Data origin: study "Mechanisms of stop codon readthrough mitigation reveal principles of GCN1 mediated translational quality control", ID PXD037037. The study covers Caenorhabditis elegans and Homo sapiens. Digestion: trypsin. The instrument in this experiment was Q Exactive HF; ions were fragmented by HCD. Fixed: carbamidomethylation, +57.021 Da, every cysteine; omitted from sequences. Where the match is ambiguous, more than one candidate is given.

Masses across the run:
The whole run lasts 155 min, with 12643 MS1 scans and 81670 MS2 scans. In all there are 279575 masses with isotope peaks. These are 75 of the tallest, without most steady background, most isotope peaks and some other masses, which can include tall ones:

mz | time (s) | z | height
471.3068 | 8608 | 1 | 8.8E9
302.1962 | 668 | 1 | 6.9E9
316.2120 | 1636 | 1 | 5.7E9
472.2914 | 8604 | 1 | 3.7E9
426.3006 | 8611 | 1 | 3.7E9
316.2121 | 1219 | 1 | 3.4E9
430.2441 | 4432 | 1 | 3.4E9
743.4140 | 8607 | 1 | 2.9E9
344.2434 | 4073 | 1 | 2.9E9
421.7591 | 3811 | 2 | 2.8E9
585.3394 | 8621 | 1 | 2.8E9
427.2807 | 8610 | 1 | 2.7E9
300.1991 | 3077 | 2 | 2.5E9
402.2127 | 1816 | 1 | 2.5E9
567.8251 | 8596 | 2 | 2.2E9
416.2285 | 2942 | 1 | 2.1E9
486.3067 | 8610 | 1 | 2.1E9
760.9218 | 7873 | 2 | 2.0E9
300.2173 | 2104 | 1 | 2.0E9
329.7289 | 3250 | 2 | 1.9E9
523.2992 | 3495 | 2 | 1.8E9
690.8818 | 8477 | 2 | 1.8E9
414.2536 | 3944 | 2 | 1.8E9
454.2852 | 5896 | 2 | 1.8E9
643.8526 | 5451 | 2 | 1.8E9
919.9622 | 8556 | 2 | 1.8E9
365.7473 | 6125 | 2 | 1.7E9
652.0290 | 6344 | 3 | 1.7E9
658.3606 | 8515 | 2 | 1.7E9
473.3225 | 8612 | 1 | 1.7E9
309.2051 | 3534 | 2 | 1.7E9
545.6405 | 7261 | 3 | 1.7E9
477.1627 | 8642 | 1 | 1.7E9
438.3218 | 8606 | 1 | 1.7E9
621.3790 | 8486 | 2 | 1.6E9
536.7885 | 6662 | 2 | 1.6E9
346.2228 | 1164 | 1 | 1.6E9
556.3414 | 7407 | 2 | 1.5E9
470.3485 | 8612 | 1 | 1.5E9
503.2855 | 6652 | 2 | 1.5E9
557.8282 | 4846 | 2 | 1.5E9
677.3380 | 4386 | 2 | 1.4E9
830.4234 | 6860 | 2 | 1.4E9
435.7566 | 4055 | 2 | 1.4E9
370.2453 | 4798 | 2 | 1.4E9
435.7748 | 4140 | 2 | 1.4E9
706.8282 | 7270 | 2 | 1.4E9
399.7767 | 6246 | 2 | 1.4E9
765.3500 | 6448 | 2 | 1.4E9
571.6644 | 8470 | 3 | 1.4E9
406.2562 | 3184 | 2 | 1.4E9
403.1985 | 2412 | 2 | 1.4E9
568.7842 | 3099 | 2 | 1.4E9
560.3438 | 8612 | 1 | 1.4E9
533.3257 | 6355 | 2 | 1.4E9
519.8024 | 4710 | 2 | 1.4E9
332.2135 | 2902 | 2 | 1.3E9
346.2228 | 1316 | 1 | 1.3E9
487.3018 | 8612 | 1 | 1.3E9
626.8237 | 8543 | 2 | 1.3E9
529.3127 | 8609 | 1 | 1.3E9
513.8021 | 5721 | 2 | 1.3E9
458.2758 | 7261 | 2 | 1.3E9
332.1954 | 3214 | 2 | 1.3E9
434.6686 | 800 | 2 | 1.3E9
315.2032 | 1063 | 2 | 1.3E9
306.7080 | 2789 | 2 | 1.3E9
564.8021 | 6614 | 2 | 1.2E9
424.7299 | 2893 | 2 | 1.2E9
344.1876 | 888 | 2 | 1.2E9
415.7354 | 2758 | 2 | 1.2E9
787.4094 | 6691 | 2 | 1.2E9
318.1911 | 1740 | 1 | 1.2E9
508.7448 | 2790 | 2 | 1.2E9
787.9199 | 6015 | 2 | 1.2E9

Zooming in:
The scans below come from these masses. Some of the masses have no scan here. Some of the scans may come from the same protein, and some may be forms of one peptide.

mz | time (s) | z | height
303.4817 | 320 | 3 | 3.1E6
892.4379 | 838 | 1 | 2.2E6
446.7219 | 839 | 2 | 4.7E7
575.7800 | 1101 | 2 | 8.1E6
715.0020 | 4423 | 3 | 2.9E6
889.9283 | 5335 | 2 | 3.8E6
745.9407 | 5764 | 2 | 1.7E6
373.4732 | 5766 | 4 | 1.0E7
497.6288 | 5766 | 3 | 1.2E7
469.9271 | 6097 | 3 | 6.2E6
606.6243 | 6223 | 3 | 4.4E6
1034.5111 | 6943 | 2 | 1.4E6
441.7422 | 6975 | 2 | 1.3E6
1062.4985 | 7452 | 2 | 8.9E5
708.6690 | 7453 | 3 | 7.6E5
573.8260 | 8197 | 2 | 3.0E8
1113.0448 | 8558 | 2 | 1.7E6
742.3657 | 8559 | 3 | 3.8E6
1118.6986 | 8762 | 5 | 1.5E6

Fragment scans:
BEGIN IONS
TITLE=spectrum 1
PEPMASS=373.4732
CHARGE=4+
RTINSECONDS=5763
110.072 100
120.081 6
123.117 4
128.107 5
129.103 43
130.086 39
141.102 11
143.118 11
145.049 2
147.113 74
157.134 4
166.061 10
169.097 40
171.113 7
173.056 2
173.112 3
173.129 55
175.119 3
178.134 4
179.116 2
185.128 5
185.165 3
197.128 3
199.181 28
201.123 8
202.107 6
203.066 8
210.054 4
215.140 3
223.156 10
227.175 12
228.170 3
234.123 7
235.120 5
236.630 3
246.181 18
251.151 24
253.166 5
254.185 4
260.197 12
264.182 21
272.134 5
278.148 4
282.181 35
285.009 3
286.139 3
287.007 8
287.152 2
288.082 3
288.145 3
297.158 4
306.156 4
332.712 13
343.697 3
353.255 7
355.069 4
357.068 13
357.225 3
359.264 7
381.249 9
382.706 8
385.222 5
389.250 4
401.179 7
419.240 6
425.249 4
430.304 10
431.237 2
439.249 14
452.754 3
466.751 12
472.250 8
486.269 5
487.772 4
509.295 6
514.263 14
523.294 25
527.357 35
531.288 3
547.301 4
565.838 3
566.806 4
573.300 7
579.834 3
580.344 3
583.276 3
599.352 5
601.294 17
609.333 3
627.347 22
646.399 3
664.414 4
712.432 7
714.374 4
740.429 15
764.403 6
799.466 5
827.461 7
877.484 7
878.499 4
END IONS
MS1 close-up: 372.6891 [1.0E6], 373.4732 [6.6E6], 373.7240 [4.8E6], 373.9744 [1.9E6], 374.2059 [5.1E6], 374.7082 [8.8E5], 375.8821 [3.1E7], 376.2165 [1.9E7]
Leading candidate: SLRDEILHPAIVK
ID confidence: very high, 99%
Could also be: none
Annotated peaks: 147.113 (y1), 246.181 (y2), 359.264 (y3), 430.304 (y4), 527.357 (y5), 264.182 (y5(2+)), 664.414 (y6), 332.712 (y6(2+)), 389.250 (y7(2+)), 201.123 (b2), 357.225 (b3), 179.116 (b3(2+)), 472.250 (b4), 236.630 (b4(2+)), 601.294 (b5), 714.374 (b6), 827.461 (b7), 531.288 (b9(2+)), 566.806 (b10(2+)), 129.103 (y1-H2O), 130.086 (y1-NH3), 228.170 (y2-H2O), 583.276 (b5-H2O), 173.129 (a2), 573.300 (a5), 799.466 (a7), 141.102 (internal PA-CO), 157.134 (internal AI-CO), 169.097 (internal PA), 185.128 (internal AI), 199.181 (internal IL-CO), 223.156 (internal LH-CO), 227.175 (internal IL), 235.120 (internal HP), 251.151 (internal LH), 272.134 (internal RD), 282.181 (internal PAI), 306.156 (internal HPA), 381.249 (internal PAIV), 385.222 (internal LRD), 401.179 (internal RDE), 419.240 (internal LHPA), 514.263 (internal LRDE), 110.072 (Imm-H)

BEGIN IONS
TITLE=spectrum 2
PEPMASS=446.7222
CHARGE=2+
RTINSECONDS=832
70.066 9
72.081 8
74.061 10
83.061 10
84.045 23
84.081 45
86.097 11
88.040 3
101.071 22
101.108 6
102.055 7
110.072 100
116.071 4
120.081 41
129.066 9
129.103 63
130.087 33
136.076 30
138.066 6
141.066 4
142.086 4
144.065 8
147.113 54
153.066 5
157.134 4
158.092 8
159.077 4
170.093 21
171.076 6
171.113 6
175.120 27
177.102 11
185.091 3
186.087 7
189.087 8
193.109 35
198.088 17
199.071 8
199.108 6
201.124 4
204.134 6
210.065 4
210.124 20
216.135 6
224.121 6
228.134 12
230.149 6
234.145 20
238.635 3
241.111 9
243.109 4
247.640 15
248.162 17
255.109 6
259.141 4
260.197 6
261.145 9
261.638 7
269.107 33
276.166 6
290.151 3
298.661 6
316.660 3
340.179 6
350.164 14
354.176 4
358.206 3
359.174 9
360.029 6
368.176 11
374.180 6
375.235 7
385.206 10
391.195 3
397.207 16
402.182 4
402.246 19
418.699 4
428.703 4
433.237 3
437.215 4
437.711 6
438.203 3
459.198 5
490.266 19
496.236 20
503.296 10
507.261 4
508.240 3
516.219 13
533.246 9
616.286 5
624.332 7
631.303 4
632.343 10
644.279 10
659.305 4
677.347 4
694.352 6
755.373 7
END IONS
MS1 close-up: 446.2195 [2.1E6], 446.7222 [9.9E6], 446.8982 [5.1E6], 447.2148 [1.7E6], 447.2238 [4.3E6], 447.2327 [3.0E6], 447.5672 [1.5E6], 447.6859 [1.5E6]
Leading candidate: HMVQYSK
ID confidence: very high, 99%
Could also be: none
Annotated peaks: 147.113 (y1), 234.145 (y2), 397.207 (y3), 624.332 (y5), 755.373 (y6), 269.107 (b2), 368.176 (b3), 496.236 (b4), 659.305 (b5), 129.103 (y1-H2O), 130.087 (y1-NH3), 216.135 (y2-H2O), 507.261 (y4-H2O), 508.240 (y4-NH3), 350.164 (b3-H2O), 241.111 (a2), 340.179 (a3), 631.303 (a5), 437.711 (precursor-H2O(2+)), 438.203 (precursor-NH3(2+)), 359.174 (internal MVQ), 391.195 (internal VQY), 72.081 (Imm-V), 84.045 (Imm-Q-NH3), 84.081 (Imm-K-NH3), 101.071 (Imm-Q), 101.108 (Imm-K), 110.072 (Imm-H), 136.076 (Imm-Y)

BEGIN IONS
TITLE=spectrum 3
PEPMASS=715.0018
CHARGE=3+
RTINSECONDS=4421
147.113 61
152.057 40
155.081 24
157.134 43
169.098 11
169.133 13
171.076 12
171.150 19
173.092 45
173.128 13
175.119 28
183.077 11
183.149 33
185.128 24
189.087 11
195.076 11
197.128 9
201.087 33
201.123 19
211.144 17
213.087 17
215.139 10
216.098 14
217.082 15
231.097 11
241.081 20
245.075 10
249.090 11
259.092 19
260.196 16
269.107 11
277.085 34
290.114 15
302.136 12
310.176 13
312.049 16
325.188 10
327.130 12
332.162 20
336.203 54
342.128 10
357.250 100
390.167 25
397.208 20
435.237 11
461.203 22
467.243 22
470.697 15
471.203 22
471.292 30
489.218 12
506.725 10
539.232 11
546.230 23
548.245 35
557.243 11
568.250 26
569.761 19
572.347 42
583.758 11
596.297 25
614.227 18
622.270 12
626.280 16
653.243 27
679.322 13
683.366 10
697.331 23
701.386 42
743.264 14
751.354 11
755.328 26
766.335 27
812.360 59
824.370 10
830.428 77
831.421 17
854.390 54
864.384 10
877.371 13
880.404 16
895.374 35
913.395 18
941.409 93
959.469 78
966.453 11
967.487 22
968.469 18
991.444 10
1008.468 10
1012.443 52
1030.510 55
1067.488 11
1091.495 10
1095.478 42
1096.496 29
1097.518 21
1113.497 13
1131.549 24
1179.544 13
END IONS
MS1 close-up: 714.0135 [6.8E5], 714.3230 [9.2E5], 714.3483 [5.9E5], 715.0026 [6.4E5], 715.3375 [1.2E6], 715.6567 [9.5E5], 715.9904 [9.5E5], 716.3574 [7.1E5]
Leading candidate: VVHMETDEATAEEETNPIK
ID confidence: very high, 99%
Could also be: none
Annotated peaks: 147.113 (y1), 260.196 (y2), 357.250 (y3), 471.292 (y4), 572.347 (y5), 701.386 (y6), 830.428 (y7), 959.469 (y8), 1030.510 (y9), 1131.549 (y10), 336.203 (b3), 467.243 (b4), 596.297 (b5), 697.331 (b6), 812.360 (b7), 941.409 (b8), 471.203 (b8(2+)), 1012.443 (b9), 506.725 (b9(2+)), 1113.497 (b10), 557.243 (b10(2+)), 683.366 (y6-H2O), 679.322 (b6-H2O), 1095.478 (b10-H2O), 548.245 (b10-H2O(2+)), 583.758 (b11-H2O(2+)), 171.150 (a2), 155.081 (internal AT-H2O), 173.092 (internal AT), 183.077 (internal EA-H2O), 183.149 (internal PI-CO), 189.087 (internal TD-CO), 201.087 (internal EA), 211.144 (internal PI), 213.087 (internal ET-H2O), 216.098 (internal TN), 217.082 (internal TD), 231.097 (internal ET), 241.081 (internal EE-H2O), 245.075 (internal DE), 259.092 (internal EE), 269.107 (internal HM), 302.136 (internal EAT), 325.188 (internal NPI)

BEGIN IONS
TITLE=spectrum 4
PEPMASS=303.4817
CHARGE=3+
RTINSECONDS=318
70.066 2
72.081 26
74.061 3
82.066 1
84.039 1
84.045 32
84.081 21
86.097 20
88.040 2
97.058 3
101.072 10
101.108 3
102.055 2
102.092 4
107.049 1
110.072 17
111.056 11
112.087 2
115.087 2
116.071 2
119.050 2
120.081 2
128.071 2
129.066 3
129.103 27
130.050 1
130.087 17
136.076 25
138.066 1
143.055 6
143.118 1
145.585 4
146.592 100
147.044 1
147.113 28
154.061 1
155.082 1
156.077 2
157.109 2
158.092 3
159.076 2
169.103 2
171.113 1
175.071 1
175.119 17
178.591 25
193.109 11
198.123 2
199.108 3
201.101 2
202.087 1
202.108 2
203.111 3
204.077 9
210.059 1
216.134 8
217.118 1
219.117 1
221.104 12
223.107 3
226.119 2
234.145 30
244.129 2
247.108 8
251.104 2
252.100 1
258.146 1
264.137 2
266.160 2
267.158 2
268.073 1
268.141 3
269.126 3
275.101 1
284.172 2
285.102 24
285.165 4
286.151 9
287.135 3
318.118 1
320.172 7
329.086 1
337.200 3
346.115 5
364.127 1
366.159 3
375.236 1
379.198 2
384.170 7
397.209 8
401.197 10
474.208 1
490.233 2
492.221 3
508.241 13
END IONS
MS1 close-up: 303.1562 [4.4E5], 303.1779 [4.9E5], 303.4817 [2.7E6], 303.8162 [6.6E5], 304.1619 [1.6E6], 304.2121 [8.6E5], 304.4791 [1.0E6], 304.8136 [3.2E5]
Relative to scan 2, the neutral mass is about 15.99 Da heavier. The peaks in common include that scan's y1, y2 and y3. Shifted by that mass: that scan's b2 to 285.102, b3 to 384.170.
Leading candidate: HM(+15.99)VQYSK
ID confidence: very high, 99%
Could also be: none
Annotated peaks: 147.113 (y1), 74.061 (y1(2+)), 234.145 (y2), 397.209 (y3), 199.108 (y3(2+)), 285.102 (b2), 143.055 (b2(2+)), 384.170 (b3), 129.103 (y1-H2O), 130.087 (y1-NH3), 216.134 (y2-H2O), 217.118 (y2-NH3), 379.198 (y3-H2O), 508.241 (y4-NH3), 221.104 (b2-CH4SO), 320.172 (b3-CH4SO), 366.159 (b3-H2O), 72.081 (Imm-V), 84.045 (Imm-Q-NH3), 84.081 (Imm-K-NH3), 101.072 (Imm-Q), 101.108 (Imm-K), 110.072 (Imm-H), 136.076 (Imm-Y)

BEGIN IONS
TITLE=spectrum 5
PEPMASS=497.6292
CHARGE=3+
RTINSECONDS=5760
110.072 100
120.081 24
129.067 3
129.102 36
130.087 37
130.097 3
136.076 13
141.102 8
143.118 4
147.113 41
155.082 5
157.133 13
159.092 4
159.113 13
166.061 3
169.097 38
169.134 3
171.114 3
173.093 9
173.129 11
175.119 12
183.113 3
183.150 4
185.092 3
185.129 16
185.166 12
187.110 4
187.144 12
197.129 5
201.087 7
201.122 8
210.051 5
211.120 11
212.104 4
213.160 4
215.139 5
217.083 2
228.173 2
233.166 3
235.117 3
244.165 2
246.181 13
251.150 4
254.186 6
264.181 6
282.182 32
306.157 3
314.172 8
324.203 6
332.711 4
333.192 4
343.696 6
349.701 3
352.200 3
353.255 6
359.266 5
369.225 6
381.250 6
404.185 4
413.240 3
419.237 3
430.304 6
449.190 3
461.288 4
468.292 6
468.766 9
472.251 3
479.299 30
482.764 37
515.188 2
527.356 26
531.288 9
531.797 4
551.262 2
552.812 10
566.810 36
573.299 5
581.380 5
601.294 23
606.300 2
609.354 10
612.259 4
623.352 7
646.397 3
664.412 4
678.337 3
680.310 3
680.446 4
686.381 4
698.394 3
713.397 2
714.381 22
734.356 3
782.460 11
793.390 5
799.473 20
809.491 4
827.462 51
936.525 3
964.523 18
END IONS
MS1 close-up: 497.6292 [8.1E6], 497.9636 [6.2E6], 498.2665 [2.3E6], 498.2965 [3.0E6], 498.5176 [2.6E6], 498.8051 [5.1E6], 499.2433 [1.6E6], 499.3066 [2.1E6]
Same neutral mass as scan 1, at another charge and at about the same time. Recurring here: scan 1's y1, y2, y3, y4, y5, y5(2+), y6 and y6(2+).
Leading candidate: SLRDEILHPAIVK
ID confidence: very high, 99%
Could also be: none
Annotated peaks: 147.113 (y1), 246.181 (y2), 359.266 (y3), 430.304 (y4), 527.356 (y5), 264.181 (y5(2+)), 664.412 (y6), 332.711 (y6(2+)), 201.122 (b2), 472.251 (b4), 601.294 (b5), 714.381 (b6), 827.462 (b7), 964.523 (b8), 482.764 (b8(2+)), 531.288 (b9(2+)), 566.810 (b10(2+)), 623.352 (b11(2+)), 129.102 (y1-H2O), 130.087 (y1-NH3), 228.173 (y2-H2O), 183.113 (b2-H2O), 173.129 (a2), 573.299 (a5), 686.381 (a6), 799.473 (a7), 936.525 (a8), 141.102 (internal PA-CO), 157.133 (internal AI-CO), 169.097 (internal PA), 185.129 (internal AI), 185.166 (internal IV-CO), 213.160 (internal IV), 235.117 (internal HP), 251.150 (internal LH), 282.182 (internal PAI), 306.157 (internal HPA), 381.250 (internal PAIV), 419.237 (internal LHPA), 461.288 (internal ILHP), 110.072 (Imm-H)

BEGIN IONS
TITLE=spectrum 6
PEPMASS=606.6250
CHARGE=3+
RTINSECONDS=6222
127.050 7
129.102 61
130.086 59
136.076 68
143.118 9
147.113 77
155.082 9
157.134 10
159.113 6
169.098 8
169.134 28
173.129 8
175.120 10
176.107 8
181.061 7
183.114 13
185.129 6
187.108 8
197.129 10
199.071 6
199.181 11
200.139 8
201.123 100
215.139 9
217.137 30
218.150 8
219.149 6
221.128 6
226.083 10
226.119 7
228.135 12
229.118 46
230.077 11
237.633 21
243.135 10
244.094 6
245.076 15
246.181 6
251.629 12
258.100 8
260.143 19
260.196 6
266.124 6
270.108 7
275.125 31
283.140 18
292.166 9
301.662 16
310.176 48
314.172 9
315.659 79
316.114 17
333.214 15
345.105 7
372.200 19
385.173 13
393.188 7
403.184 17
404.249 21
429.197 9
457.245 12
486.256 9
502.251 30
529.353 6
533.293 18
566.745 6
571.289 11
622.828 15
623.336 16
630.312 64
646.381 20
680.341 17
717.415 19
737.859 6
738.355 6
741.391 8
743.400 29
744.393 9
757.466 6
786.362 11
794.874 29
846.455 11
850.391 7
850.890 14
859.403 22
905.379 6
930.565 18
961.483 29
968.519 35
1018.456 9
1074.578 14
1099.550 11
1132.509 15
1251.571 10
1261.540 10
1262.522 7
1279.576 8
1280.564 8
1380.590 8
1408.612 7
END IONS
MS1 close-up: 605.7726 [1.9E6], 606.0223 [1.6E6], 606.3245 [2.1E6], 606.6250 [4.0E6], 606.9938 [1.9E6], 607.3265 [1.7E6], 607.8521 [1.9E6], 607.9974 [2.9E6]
Leading candidate: VENDDFQRELNFYK picked at isotope +1
ID confidence: very high, 99%
Could also be: none
Annotated peaks: 147.113 (y1), 310.176 (y2), 457.245 (y3), 571.289 (y4), 622.828 (y9(2+)), 680.341 (y10(2+)), 737.859 (y11(2+)), 794.874 (y12(2+)), 859.403 (y13(2+)), 229.118 (b2), 129.102 (y1-H2O), 130.086 (y1-NH3), 292.166 (y2-H2O), 786.362 (y12-NH3(2+)), 850.391 (y13-H2O(2+)), 850.890 (y13-NH3(2+)), 201.123 (a2), 345.105 (internal NDD), 136.076 (Imm-Y), 623.336 (y9(2+)+i), 738.355 (y11(2+)+i)

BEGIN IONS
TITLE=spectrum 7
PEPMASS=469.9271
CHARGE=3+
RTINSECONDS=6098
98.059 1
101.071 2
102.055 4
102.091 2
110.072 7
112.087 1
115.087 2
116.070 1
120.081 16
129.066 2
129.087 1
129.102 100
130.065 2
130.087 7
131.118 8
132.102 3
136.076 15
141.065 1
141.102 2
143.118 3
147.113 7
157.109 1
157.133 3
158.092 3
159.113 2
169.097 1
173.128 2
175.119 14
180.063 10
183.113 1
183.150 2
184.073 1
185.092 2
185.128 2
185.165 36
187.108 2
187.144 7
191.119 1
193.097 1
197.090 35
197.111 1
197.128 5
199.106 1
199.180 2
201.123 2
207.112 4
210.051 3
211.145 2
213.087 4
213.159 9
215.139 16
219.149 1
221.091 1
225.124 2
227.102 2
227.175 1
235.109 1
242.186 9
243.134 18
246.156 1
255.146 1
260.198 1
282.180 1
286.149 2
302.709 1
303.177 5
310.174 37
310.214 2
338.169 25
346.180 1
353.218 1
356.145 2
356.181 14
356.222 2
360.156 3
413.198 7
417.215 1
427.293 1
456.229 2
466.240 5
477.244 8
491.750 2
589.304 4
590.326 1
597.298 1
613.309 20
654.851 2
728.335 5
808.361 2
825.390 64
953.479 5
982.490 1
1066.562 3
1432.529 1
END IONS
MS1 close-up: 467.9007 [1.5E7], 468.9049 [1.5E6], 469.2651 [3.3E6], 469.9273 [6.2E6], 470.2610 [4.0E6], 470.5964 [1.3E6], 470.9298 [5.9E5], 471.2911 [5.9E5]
Leading candidate: VLELKPDFYGAR
ID confidence: very high, 99%
Could also be: none
Annotated peaks: 175.119 (y1), 246.156 (y2), 303.177 (y3), 466.240 (y4), 613.309 (y5), 728.335 (y6), 825.390 (y7), 413.198 (y7(2+)), 953.479 (y8), 477.244 (y8(2+)), 1066.562 (y9), 654.851 (y11(2+)), 213.159 (b2), 157.109 (y1-H2O), 158.092 (y1-NH3), 286.149 (y3-NH3), 808.361 (y7-NH3), 589.304 (y10-H2O(2+)), 185.165 (a2), 360.156 (internal PDF), 102.055 (Imm-E), 112.087 (Imm-R-NH3), 120.081 (Imm-F), 136.076 (Imm-Y)

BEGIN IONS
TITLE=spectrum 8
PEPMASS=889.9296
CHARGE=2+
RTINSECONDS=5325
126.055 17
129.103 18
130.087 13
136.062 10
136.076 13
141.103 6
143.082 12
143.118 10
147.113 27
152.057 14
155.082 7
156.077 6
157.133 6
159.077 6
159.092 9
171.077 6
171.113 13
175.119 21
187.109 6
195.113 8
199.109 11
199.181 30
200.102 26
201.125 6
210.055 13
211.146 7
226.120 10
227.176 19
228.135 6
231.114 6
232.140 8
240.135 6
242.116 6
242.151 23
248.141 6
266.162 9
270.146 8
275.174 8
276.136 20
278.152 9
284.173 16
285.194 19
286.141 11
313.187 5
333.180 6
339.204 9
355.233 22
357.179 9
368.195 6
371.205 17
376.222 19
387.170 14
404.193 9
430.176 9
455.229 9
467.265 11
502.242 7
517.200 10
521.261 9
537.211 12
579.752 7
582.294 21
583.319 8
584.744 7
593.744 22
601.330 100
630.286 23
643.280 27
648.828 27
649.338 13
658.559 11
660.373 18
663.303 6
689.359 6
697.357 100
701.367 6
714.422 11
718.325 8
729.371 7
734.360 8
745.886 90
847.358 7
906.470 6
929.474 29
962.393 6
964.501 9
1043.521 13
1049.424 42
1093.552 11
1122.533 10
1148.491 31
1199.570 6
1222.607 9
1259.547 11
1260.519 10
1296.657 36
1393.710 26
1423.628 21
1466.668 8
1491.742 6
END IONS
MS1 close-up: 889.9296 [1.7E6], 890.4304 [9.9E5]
Leading candidate: AAGLDEEESYLPQTQK
ID confidence: very high, 99%
Could also be: none
Annotated peaks: 147.113 (y1), 275.174 (y2), 376.222 (y3), 601.330 (y5), 714.422 (y6), 964.501 (y8), 1093.552 (y9), 1222.607 (y10), 1466.668 (y12), 143.082 (b2), 200.102 (b3), 313.187 (b4), 129.103 (y1-H2O), 130.087 (y1-NH3), 583.319 (y5-H2O), 285.194 (a4), 136.076 (Imm-Y)
Apparently also in the isolation window: ILQFQVSDESEMSHK (2+), giving 227.176 (b2), 284.173 (y2), 355.233 (b3), 371.205 (y3), 502.242 (y4), 718.325 (y6), 847.358 (y7), 962.393 (y8), 1049.424 (y9), 1148.491 (y10)

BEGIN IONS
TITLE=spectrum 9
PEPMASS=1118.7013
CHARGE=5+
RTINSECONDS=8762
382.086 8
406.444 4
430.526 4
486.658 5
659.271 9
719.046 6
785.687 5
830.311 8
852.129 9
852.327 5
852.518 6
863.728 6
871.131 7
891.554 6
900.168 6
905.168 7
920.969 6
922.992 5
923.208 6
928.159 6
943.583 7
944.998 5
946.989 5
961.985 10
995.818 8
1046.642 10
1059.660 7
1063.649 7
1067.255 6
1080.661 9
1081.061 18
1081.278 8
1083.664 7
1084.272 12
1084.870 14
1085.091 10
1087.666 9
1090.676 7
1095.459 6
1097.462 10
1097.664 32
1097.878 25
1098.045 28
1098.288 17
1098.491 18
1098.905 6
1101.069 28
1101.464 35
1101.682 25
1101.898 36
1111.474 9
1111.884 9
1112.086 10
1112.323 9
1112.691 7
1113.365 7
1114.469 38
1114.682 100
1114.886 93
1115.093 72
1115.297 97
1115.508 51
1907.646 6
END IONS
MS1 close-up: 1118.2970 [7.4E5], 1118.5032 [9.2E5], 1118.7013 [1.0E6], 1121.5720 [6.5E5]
Leading candidate: unassigned

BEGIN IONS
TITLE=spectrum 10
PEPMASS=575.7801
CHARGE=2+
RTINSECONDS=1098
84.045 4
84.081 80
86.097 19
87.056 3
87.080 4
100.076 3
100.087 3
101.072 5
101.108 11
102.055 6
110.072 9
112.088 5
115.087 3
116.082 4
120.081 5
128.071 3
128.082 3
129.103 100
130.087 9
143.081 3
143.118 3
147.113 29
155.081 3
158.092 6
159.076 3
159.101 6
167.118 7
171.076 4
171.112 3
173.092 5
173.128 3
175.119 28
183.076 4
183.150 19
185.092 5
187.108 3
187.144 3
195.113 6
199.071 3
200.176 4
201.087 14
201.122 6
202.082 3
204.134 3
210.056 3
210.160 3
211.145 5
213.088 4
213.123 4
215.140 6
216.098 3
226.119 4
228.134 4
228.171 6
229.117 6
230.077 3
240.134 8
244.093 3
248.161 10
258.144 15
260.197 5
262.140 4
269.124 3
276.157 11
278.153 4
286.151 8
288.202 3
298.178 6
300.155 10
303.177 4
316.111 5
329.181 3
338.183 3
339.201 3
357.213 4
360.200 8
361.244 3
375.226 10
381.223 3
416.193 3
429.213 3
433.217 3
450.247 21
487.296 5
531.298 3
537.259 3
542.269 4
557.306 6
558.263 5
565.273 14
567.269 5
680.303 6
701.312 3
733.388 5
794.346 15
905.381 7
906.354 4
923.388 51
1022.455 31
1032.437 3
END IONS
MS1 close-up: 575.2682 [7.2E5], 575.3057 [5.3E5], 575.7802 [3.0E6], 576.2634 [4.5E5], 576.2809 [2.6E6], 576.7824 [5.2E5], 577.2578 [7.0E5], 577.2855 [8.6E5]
Leading candidate: KVENDDFQR
ID confidence: very high, 99%
Could also be: none
Annotated peaks: 175.119 (y1), 303.177 (y2), 450.247 (y3), 565.273 (y4), 680.303 (y5), 794.346 (y6), 923.388 (y7), 1022.455 (y8), 228.171 (b2), 357.213 (b3), 701.312 (b6), 158.092 (y1-NH3), 286.151 (y2-NH3), 433.217 (y3-NH3), 905.381 (y7-H2O), 906.354 (y7-NH3), 210.160 (b2-H2O), 211.145 (b2-NH3), 339.201 (b3-H2O), 101.108 (a1), 200.176 (a2), 567.269 (precursor-NH3(2+)), 84.045 (Imm-E-H2O), 84.081 (Imm-K-NH3), 87.056 (Imm-N), 101.072 (Imm-Q), 102.055 (Imm-E), 112.088 (Imm-R-NH3), 120.081 (Imm-F)

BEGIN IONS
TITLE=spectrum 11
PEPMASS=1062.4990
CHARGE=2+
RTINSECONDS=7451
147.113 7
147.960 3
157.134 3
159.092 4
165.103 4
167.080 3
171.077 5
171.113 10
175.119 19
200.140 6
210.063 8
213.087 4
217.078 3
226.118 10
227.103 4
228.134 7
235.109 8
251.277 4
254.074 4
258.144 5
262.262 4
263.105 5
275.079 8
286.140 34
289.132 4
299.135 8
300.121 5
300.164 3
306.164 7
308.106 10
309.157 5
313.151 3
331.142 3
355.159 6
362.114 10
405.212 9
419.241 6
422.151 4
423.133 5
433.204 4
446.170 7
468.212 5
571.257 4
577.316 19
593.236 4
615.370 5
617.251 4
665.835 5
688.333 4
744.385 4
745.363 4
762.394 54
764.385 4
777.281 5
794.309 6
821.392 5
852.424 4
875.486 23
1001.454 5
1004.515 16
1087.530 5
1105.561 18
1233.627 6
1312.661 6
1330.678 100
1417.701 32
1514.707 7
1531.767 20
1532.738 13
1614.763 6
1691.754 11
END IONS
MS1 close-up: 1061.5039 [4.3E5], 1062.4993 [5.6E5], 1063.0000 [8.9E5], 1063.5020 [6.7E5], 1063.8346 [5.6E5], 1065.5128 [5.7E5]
Leading candidate: GLDFCNSPQTEIGQGTIMR
ID confidence: very high, 99%
Could also be: none
Annotated peaks: 175.119 (y1), 306.164 (y2), 419.241 (y3), 577.316 (y5), 762.394 (y7), 875.486 (y8), 1004.515 (y9), 1105.561 (y10), 1233.627 (y11), 1330.678 (y12), 665.835 (y12(2+)), 1417.701 (y13), 1531.767 (y14), 1691.754 (y15), 171.113 (b2), 286.140 (b3), 433.204 (b4), 593.236 (b5), 794.309 (b7), 289.132 (y2-NH3), 688.333 (y6-NH3), 744.385 (y7-H2O), 745.363 (y7-NH3), 1312.661 (y12-H2O), 1514.707 (y14-NH3), 777.281 (b7-NH3), 258.144 (a3), 405.212 (a4), 226.118 (internal PQ), 275.079 (internal CN), 299.135 (internal NSP), 308.106 (internal FC), 313.151 (internal SPQ), 362.114 (internal CNS), 422.151 (internal FCN), 423.133 (internal DFC)

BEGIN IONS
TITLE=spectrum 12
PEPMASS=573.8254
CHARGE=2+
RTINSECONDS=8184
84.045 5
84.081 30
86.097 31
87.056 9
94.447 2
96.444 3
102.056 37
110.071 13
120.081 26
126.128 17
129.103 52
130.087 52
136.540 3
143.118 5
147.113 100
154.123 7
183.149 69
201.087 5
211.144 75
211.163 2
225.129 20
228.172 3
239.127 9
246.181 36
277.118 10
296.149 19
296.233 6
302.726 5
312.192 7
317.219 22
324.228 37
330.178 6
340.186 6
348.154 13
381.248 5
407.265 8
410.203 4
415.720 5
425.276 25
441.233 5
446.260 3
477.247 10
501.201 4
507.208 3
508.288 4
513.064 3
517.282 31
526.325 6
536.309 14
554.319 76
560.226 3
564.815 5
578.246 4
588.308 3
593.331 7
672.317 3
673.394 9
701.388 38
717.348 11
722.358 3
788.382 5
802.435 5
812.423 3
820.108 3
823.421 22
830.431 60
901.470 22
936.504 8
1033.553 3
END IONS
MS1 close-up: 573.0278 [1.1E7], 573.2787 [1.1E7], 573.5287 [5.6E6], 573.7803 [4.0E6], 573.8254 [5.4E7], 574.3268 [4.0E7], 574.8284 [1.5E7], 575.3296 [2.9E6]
Leading candidate: ILTPEGEIFK
ID confidence: low, 50%
Could also be: ILPTEGEIFK - very low, 20%
The peaks leave doubt about the order of one residue pair.
Annotated peaks under the best match: 147.113 (y1), 407.265 (y3), 536.309 (y4), 593.331 (y5), 1033.553 (y9), 517.282 (y9(2+)), 425.276 (b4), 554.319 (b5), 129.103 (y1-H2O), 130.087 (y1-NH3), 526.325 (a5), 564.815 (precursor-H2O(2+)), 312.192 (internal LTP), 441.233 (internal LTPE), 84.045 (Imm-E-H2O), 84.081 (Imm-K-NH3), 86.097 (Imm-L/I), 102.056 (Imm-E), 120.081 (Imm-F)

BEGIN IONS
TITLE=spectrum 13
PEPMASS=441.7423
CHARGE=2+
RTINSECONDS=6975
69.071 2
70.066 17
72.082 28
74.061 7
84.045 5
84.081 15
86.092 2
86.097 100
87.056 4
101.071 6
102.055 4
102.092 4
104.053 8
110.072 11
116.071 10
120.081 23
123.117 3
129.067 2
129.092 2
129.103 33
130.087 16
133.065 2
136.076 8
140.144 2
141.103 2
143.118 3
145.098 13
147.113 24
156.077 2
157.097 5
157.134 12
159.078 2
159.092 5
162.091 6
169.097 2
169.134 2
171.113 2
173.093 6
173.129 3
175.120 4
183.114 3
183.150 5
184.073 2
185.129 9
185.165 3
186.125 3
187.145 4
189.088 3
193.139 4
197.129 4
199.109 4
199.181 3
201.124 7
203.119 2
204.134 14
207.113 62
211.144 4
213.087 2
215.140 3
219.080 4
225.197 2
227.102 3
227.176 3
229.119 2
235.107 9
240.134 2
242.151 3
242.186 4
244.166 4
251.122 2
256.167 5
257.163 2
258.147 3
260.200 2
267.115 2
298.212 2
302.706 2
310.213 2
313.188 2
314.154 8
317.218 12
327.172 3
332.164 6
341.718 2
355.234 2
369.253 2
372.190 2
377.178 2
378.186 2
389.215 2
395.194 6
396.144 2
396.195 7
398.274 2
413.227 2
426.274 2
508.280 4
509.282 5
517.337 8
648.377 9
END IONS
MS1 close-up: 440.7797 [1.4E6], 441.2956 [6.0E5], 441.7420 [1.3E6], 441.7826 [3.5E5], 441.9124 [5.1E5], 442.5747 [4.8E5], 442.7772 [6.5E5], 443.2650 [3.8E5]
Leading candidate: SFMSILGK
ID confidence: high, 95%
Could also be: none
Annotated peaks: 147.113 (y1), 204.134 (y2), 317.218 (y3), 517.337 (y5), 648.377 (y6), 235.107 (b2), 129.103 (y1-H2O), 130.087 (y1-NH3), 186.125 (y2-H2O), 389.215 (y7-H2O(2+)), 207.113 (a2), 143.118 (internal LG-CO), 171.113 (internal LG), 173.129 (internal SI-CO), 183.114 (internal SI-H2O), 199.181 (internal IL-CO), 201.124 (internal SI), 219.080 (internal MS), 227.176 (internal IL), 314.154 (internal MSI-H2O), 332.164 (internal MSI), 84.081 (Imm-K-NH3), 86.097 (Imm-L/I), 104.053 (Imm-M), 120.081 (Imm-F)

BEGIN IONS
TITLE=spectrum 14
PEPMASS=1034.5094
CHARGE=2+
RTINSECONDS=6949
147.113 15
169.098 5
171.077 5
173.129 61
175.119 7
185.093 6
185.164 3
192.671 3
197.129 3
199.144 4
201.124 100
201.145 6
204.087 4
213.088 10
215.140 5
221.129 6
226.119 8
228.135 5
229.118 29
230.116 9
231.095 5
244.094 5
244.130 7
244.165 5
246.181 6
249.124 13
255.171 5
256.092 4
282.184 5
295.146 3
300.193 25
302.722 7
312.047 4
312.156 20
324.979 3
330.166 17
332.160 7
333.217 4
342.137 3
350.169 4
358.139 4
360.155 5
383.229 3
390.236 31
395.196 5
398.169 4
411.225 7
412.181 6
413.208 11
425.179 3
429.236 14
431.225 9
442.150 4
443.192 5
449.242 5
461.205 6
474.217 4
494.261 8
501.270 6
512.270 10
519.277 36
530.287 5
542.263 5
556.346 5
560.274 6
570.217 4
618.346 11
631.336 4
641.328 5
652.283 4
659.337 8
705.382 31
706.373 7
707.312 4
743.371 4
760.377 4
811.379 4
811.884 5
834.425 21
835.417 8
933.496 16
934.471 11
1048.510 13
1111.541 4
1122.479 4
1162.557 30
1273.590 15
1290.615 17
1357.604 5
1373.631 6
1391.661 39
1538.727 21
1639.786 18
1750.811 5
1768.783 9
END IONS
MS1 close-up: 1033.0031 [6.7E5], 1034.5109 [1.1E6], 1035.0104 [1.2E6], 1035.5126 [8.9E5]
Leading candidate: TVVETFTQNDVESVEGSVK
ID confidence: very high, 99%
Could also be: none
Annotated peaks: 147.113 (y1), 246.181 (y2), 333.217 (y3), 390.236 (y4), 519.277 (y5), 618.346 (y6), 705.382 (y7), 834.425 (y8), 933.496 (y9), 1048.510 (y10), 1162.557 (y11), 1290.615 (y12), 1391.661 (y13), 1538.727 (y14), 1639.786 (y15), 201.124 (b2), 300.193 (b3), 429.236 (b4), 530.287 (b5), 501.270 (y5-H2O), 1273.590 (y12-NH3), 811.379 (y15-H2O(2+)), 811.884 (y15-NH3(2+)), 1750.811 (y16-H2O), 282.184 (b3-H2O), 411.225 (b4-H2O), 512.270 (b5-H2O), 659.337 (b6-H2O), 760.377 (b7-H2O), 173.129 (a2), 199.144 (internal VV), 221.129 (internal TF-CO), 226.119 (internal GSV-H2O), 229.118 (internal VE), 230.116 (internal TQ), 244.130 (internal GSV), 249.124 (internal TF), 312.156 (internal VET-H2O), 330.166 (internal VET), 332.160 (internal TFT-H2O), 350.169 (internal TFT), 358.139 (internal QND)

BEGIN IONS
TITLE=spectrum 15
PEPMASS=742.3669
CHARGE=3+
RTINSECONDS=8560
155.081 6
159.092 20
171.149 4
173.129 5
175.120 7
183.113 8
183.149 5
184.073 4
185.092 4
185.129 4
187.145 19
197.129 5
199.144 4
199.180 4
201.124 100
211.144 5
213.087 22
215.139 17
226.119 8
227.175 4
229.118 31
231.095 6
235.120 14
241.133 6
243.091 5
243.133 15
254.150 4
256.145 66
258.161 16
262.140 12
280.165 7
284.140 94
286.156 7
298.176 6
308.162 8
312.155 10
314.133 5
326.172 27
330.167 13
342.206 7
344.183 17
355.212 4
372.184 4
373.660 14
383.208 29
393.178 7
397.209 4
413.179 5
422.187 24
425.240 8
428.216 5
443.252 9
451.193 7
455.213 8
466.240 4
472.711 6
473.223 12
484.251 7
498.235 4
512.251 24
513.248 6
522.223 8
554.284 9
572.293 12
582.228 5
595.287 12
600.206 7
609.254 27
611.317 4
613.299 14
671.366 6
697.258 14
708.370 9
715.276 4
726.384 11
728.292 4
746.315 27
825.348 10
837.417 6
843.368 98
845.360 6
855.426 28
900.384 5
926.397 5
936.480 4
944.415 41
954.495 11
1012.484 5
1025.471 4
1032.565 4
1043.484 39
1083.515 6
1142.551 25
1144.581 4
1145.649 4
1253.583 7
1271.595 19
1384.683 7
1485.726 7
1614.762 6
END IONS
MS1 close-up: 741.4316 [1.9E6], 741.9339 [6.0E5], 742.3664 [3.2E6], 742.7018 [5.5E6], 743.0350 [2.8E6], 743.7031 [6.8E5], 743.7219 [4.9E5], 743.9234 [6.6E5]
Leading candidate: DLPWVETLEVVTPHSEMDK
ID confidence: very high, 99%
Could also be: none
Annotated peaks: 262.140 (y2), 393.178 (y3), 522.223 (y4), 609.254 (y5), 746.315 (y6), 373.660 (y6(2+)), 843.368 (y7), 422.187 (y7(2+)), 944.415 (y8), 472.711 (y8(2+)), 1043.484 (y9), 1142.551 (y10), 1271.595 (y11), 1384.683 (y12), 1485.726 (y13), 1614.762 (y14), 229.118 (b2), 326.172 (b3), 512.251 (b4), 611.317 (b5), 954.495 (b8), 825.348 (y7-H2O), 413.179 (y7-H2O(2+)), 926.397 (y8-H2O), 1025.471 (y9-H2O), 1253.583 (y11-H2O), 308.162 (b3-H2O), 936.480 (b8-H2O), 201.124 (a2), 298.176 (a3), 171.149 (internal VV-CO), 183.149 (internal LP-CO), 187.145 (internal TL-CO), 197.129 (internal TL-H2O), 199.144 (internal VV), 211.144 (internal LP), 215.139 (internal TL), 235.120 (internal PH), 243.133 (internal LE), 256.145 (internal PW-CO), 258.161 (internal WV-CO), 284.140 (internal PW), 286.156 (internal WV), 312.155 (internal VET-H2O), 330.167 (internal VET), 344.183 (internal ETL), 383.208 (internal PWV), 443.252 (internal VETL), 451.193 (internal PHSE), 473.223 (internal ETLE), 613.299 (internal PWVET), 697.258 (internal PHSEMD), 726.384 (internal PWVETL), 159.092 (Imm-W)

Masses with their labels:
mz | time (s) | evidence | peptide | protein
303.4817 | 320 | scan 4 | HM(+15.99)VQYSK | ril-1
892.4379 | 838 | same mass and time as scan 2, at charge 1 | HMVQYSK | ril-1
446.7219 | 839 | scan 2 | HMVQYSK | ril-1
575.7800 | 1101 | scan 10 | KVENDDFQR | C18A3.3
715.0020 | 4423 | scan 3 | VVHMETDEATAEEETNPIK | E2F-associated phosphoprotein (Q09395)
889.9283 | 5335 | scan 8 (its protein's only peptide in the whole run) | AAGLDEEESYLPQTQK | dcaf-13 (rests on one peptide)
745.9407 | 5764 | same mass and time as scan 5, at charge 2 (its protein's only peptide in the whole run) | SLRDEILHPAIVK | Uncharacterized protein (Q6BES8) (rests on one peptide)
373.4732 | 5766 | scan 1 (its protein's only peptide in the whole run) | SLRDEILHPAIVK | Uncharacterized protein (Q6BES8) (rests on one peptide)
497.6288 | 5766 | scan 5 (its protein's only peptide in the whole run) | SLRDEILHPAIVK | Uncharacterized protein (Q6BES8) (rests on one peptide)
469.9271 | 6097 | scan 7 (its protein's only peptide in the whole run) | VLELKPDFYGAR | dnj-7 (rests on one peptide)
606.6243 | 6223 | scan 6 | VENDDFQRELNFYK picked at isotope +1 | C18A3.3
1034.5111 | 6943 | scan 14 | TVVETFTQNDVESVEGSVK | E2F-associated phosphoprotein (Q09395)
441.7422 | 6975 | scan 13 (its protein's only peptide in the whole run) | SFMSILGK | Sulfhydryl oxidase (O44975) (rests on one peptide)
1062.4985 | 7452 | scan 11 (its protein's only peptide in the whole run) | GLDFCNSPQTEIGQGTIMR | UPAR/Ly6 domain-containing protein (O17890) (rests on one peptide)
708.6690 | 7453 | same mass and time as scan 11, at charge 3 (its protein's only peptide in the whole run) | GLDFCNSPQTEIGQGTIMR | UPAR/Ly6 domain-containing protein (O17890) (rests on one peptide)
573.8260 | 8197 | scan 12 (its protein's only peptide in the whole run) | ILTPEGEIFK (only a guess) | HHIP, if the peptide is right (rests on one peptide)
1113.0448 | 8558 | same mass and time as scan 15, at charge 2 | DLPWVETLEVVTPHSEMDK | C18A3.3
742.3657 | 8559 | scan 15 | DLPWVETLEVVTPHSEMDK | C18A3.3
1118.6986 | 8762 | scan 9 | not assigned | -

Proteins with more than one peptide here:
- Scans 3 and 14: 2 peptides of E2F-associated phosphoprotein (CELE_F48E8.2, Q09395). These scans cover residues 239-257 and 295-313 of its 467 residues.
- Scans 6, 10 and 15: 3 peptides of Probable rRNA-processing protein EBP2 homolog (C18A3.3, Q09958). These scans cover residues 102-135 of its 340 residues.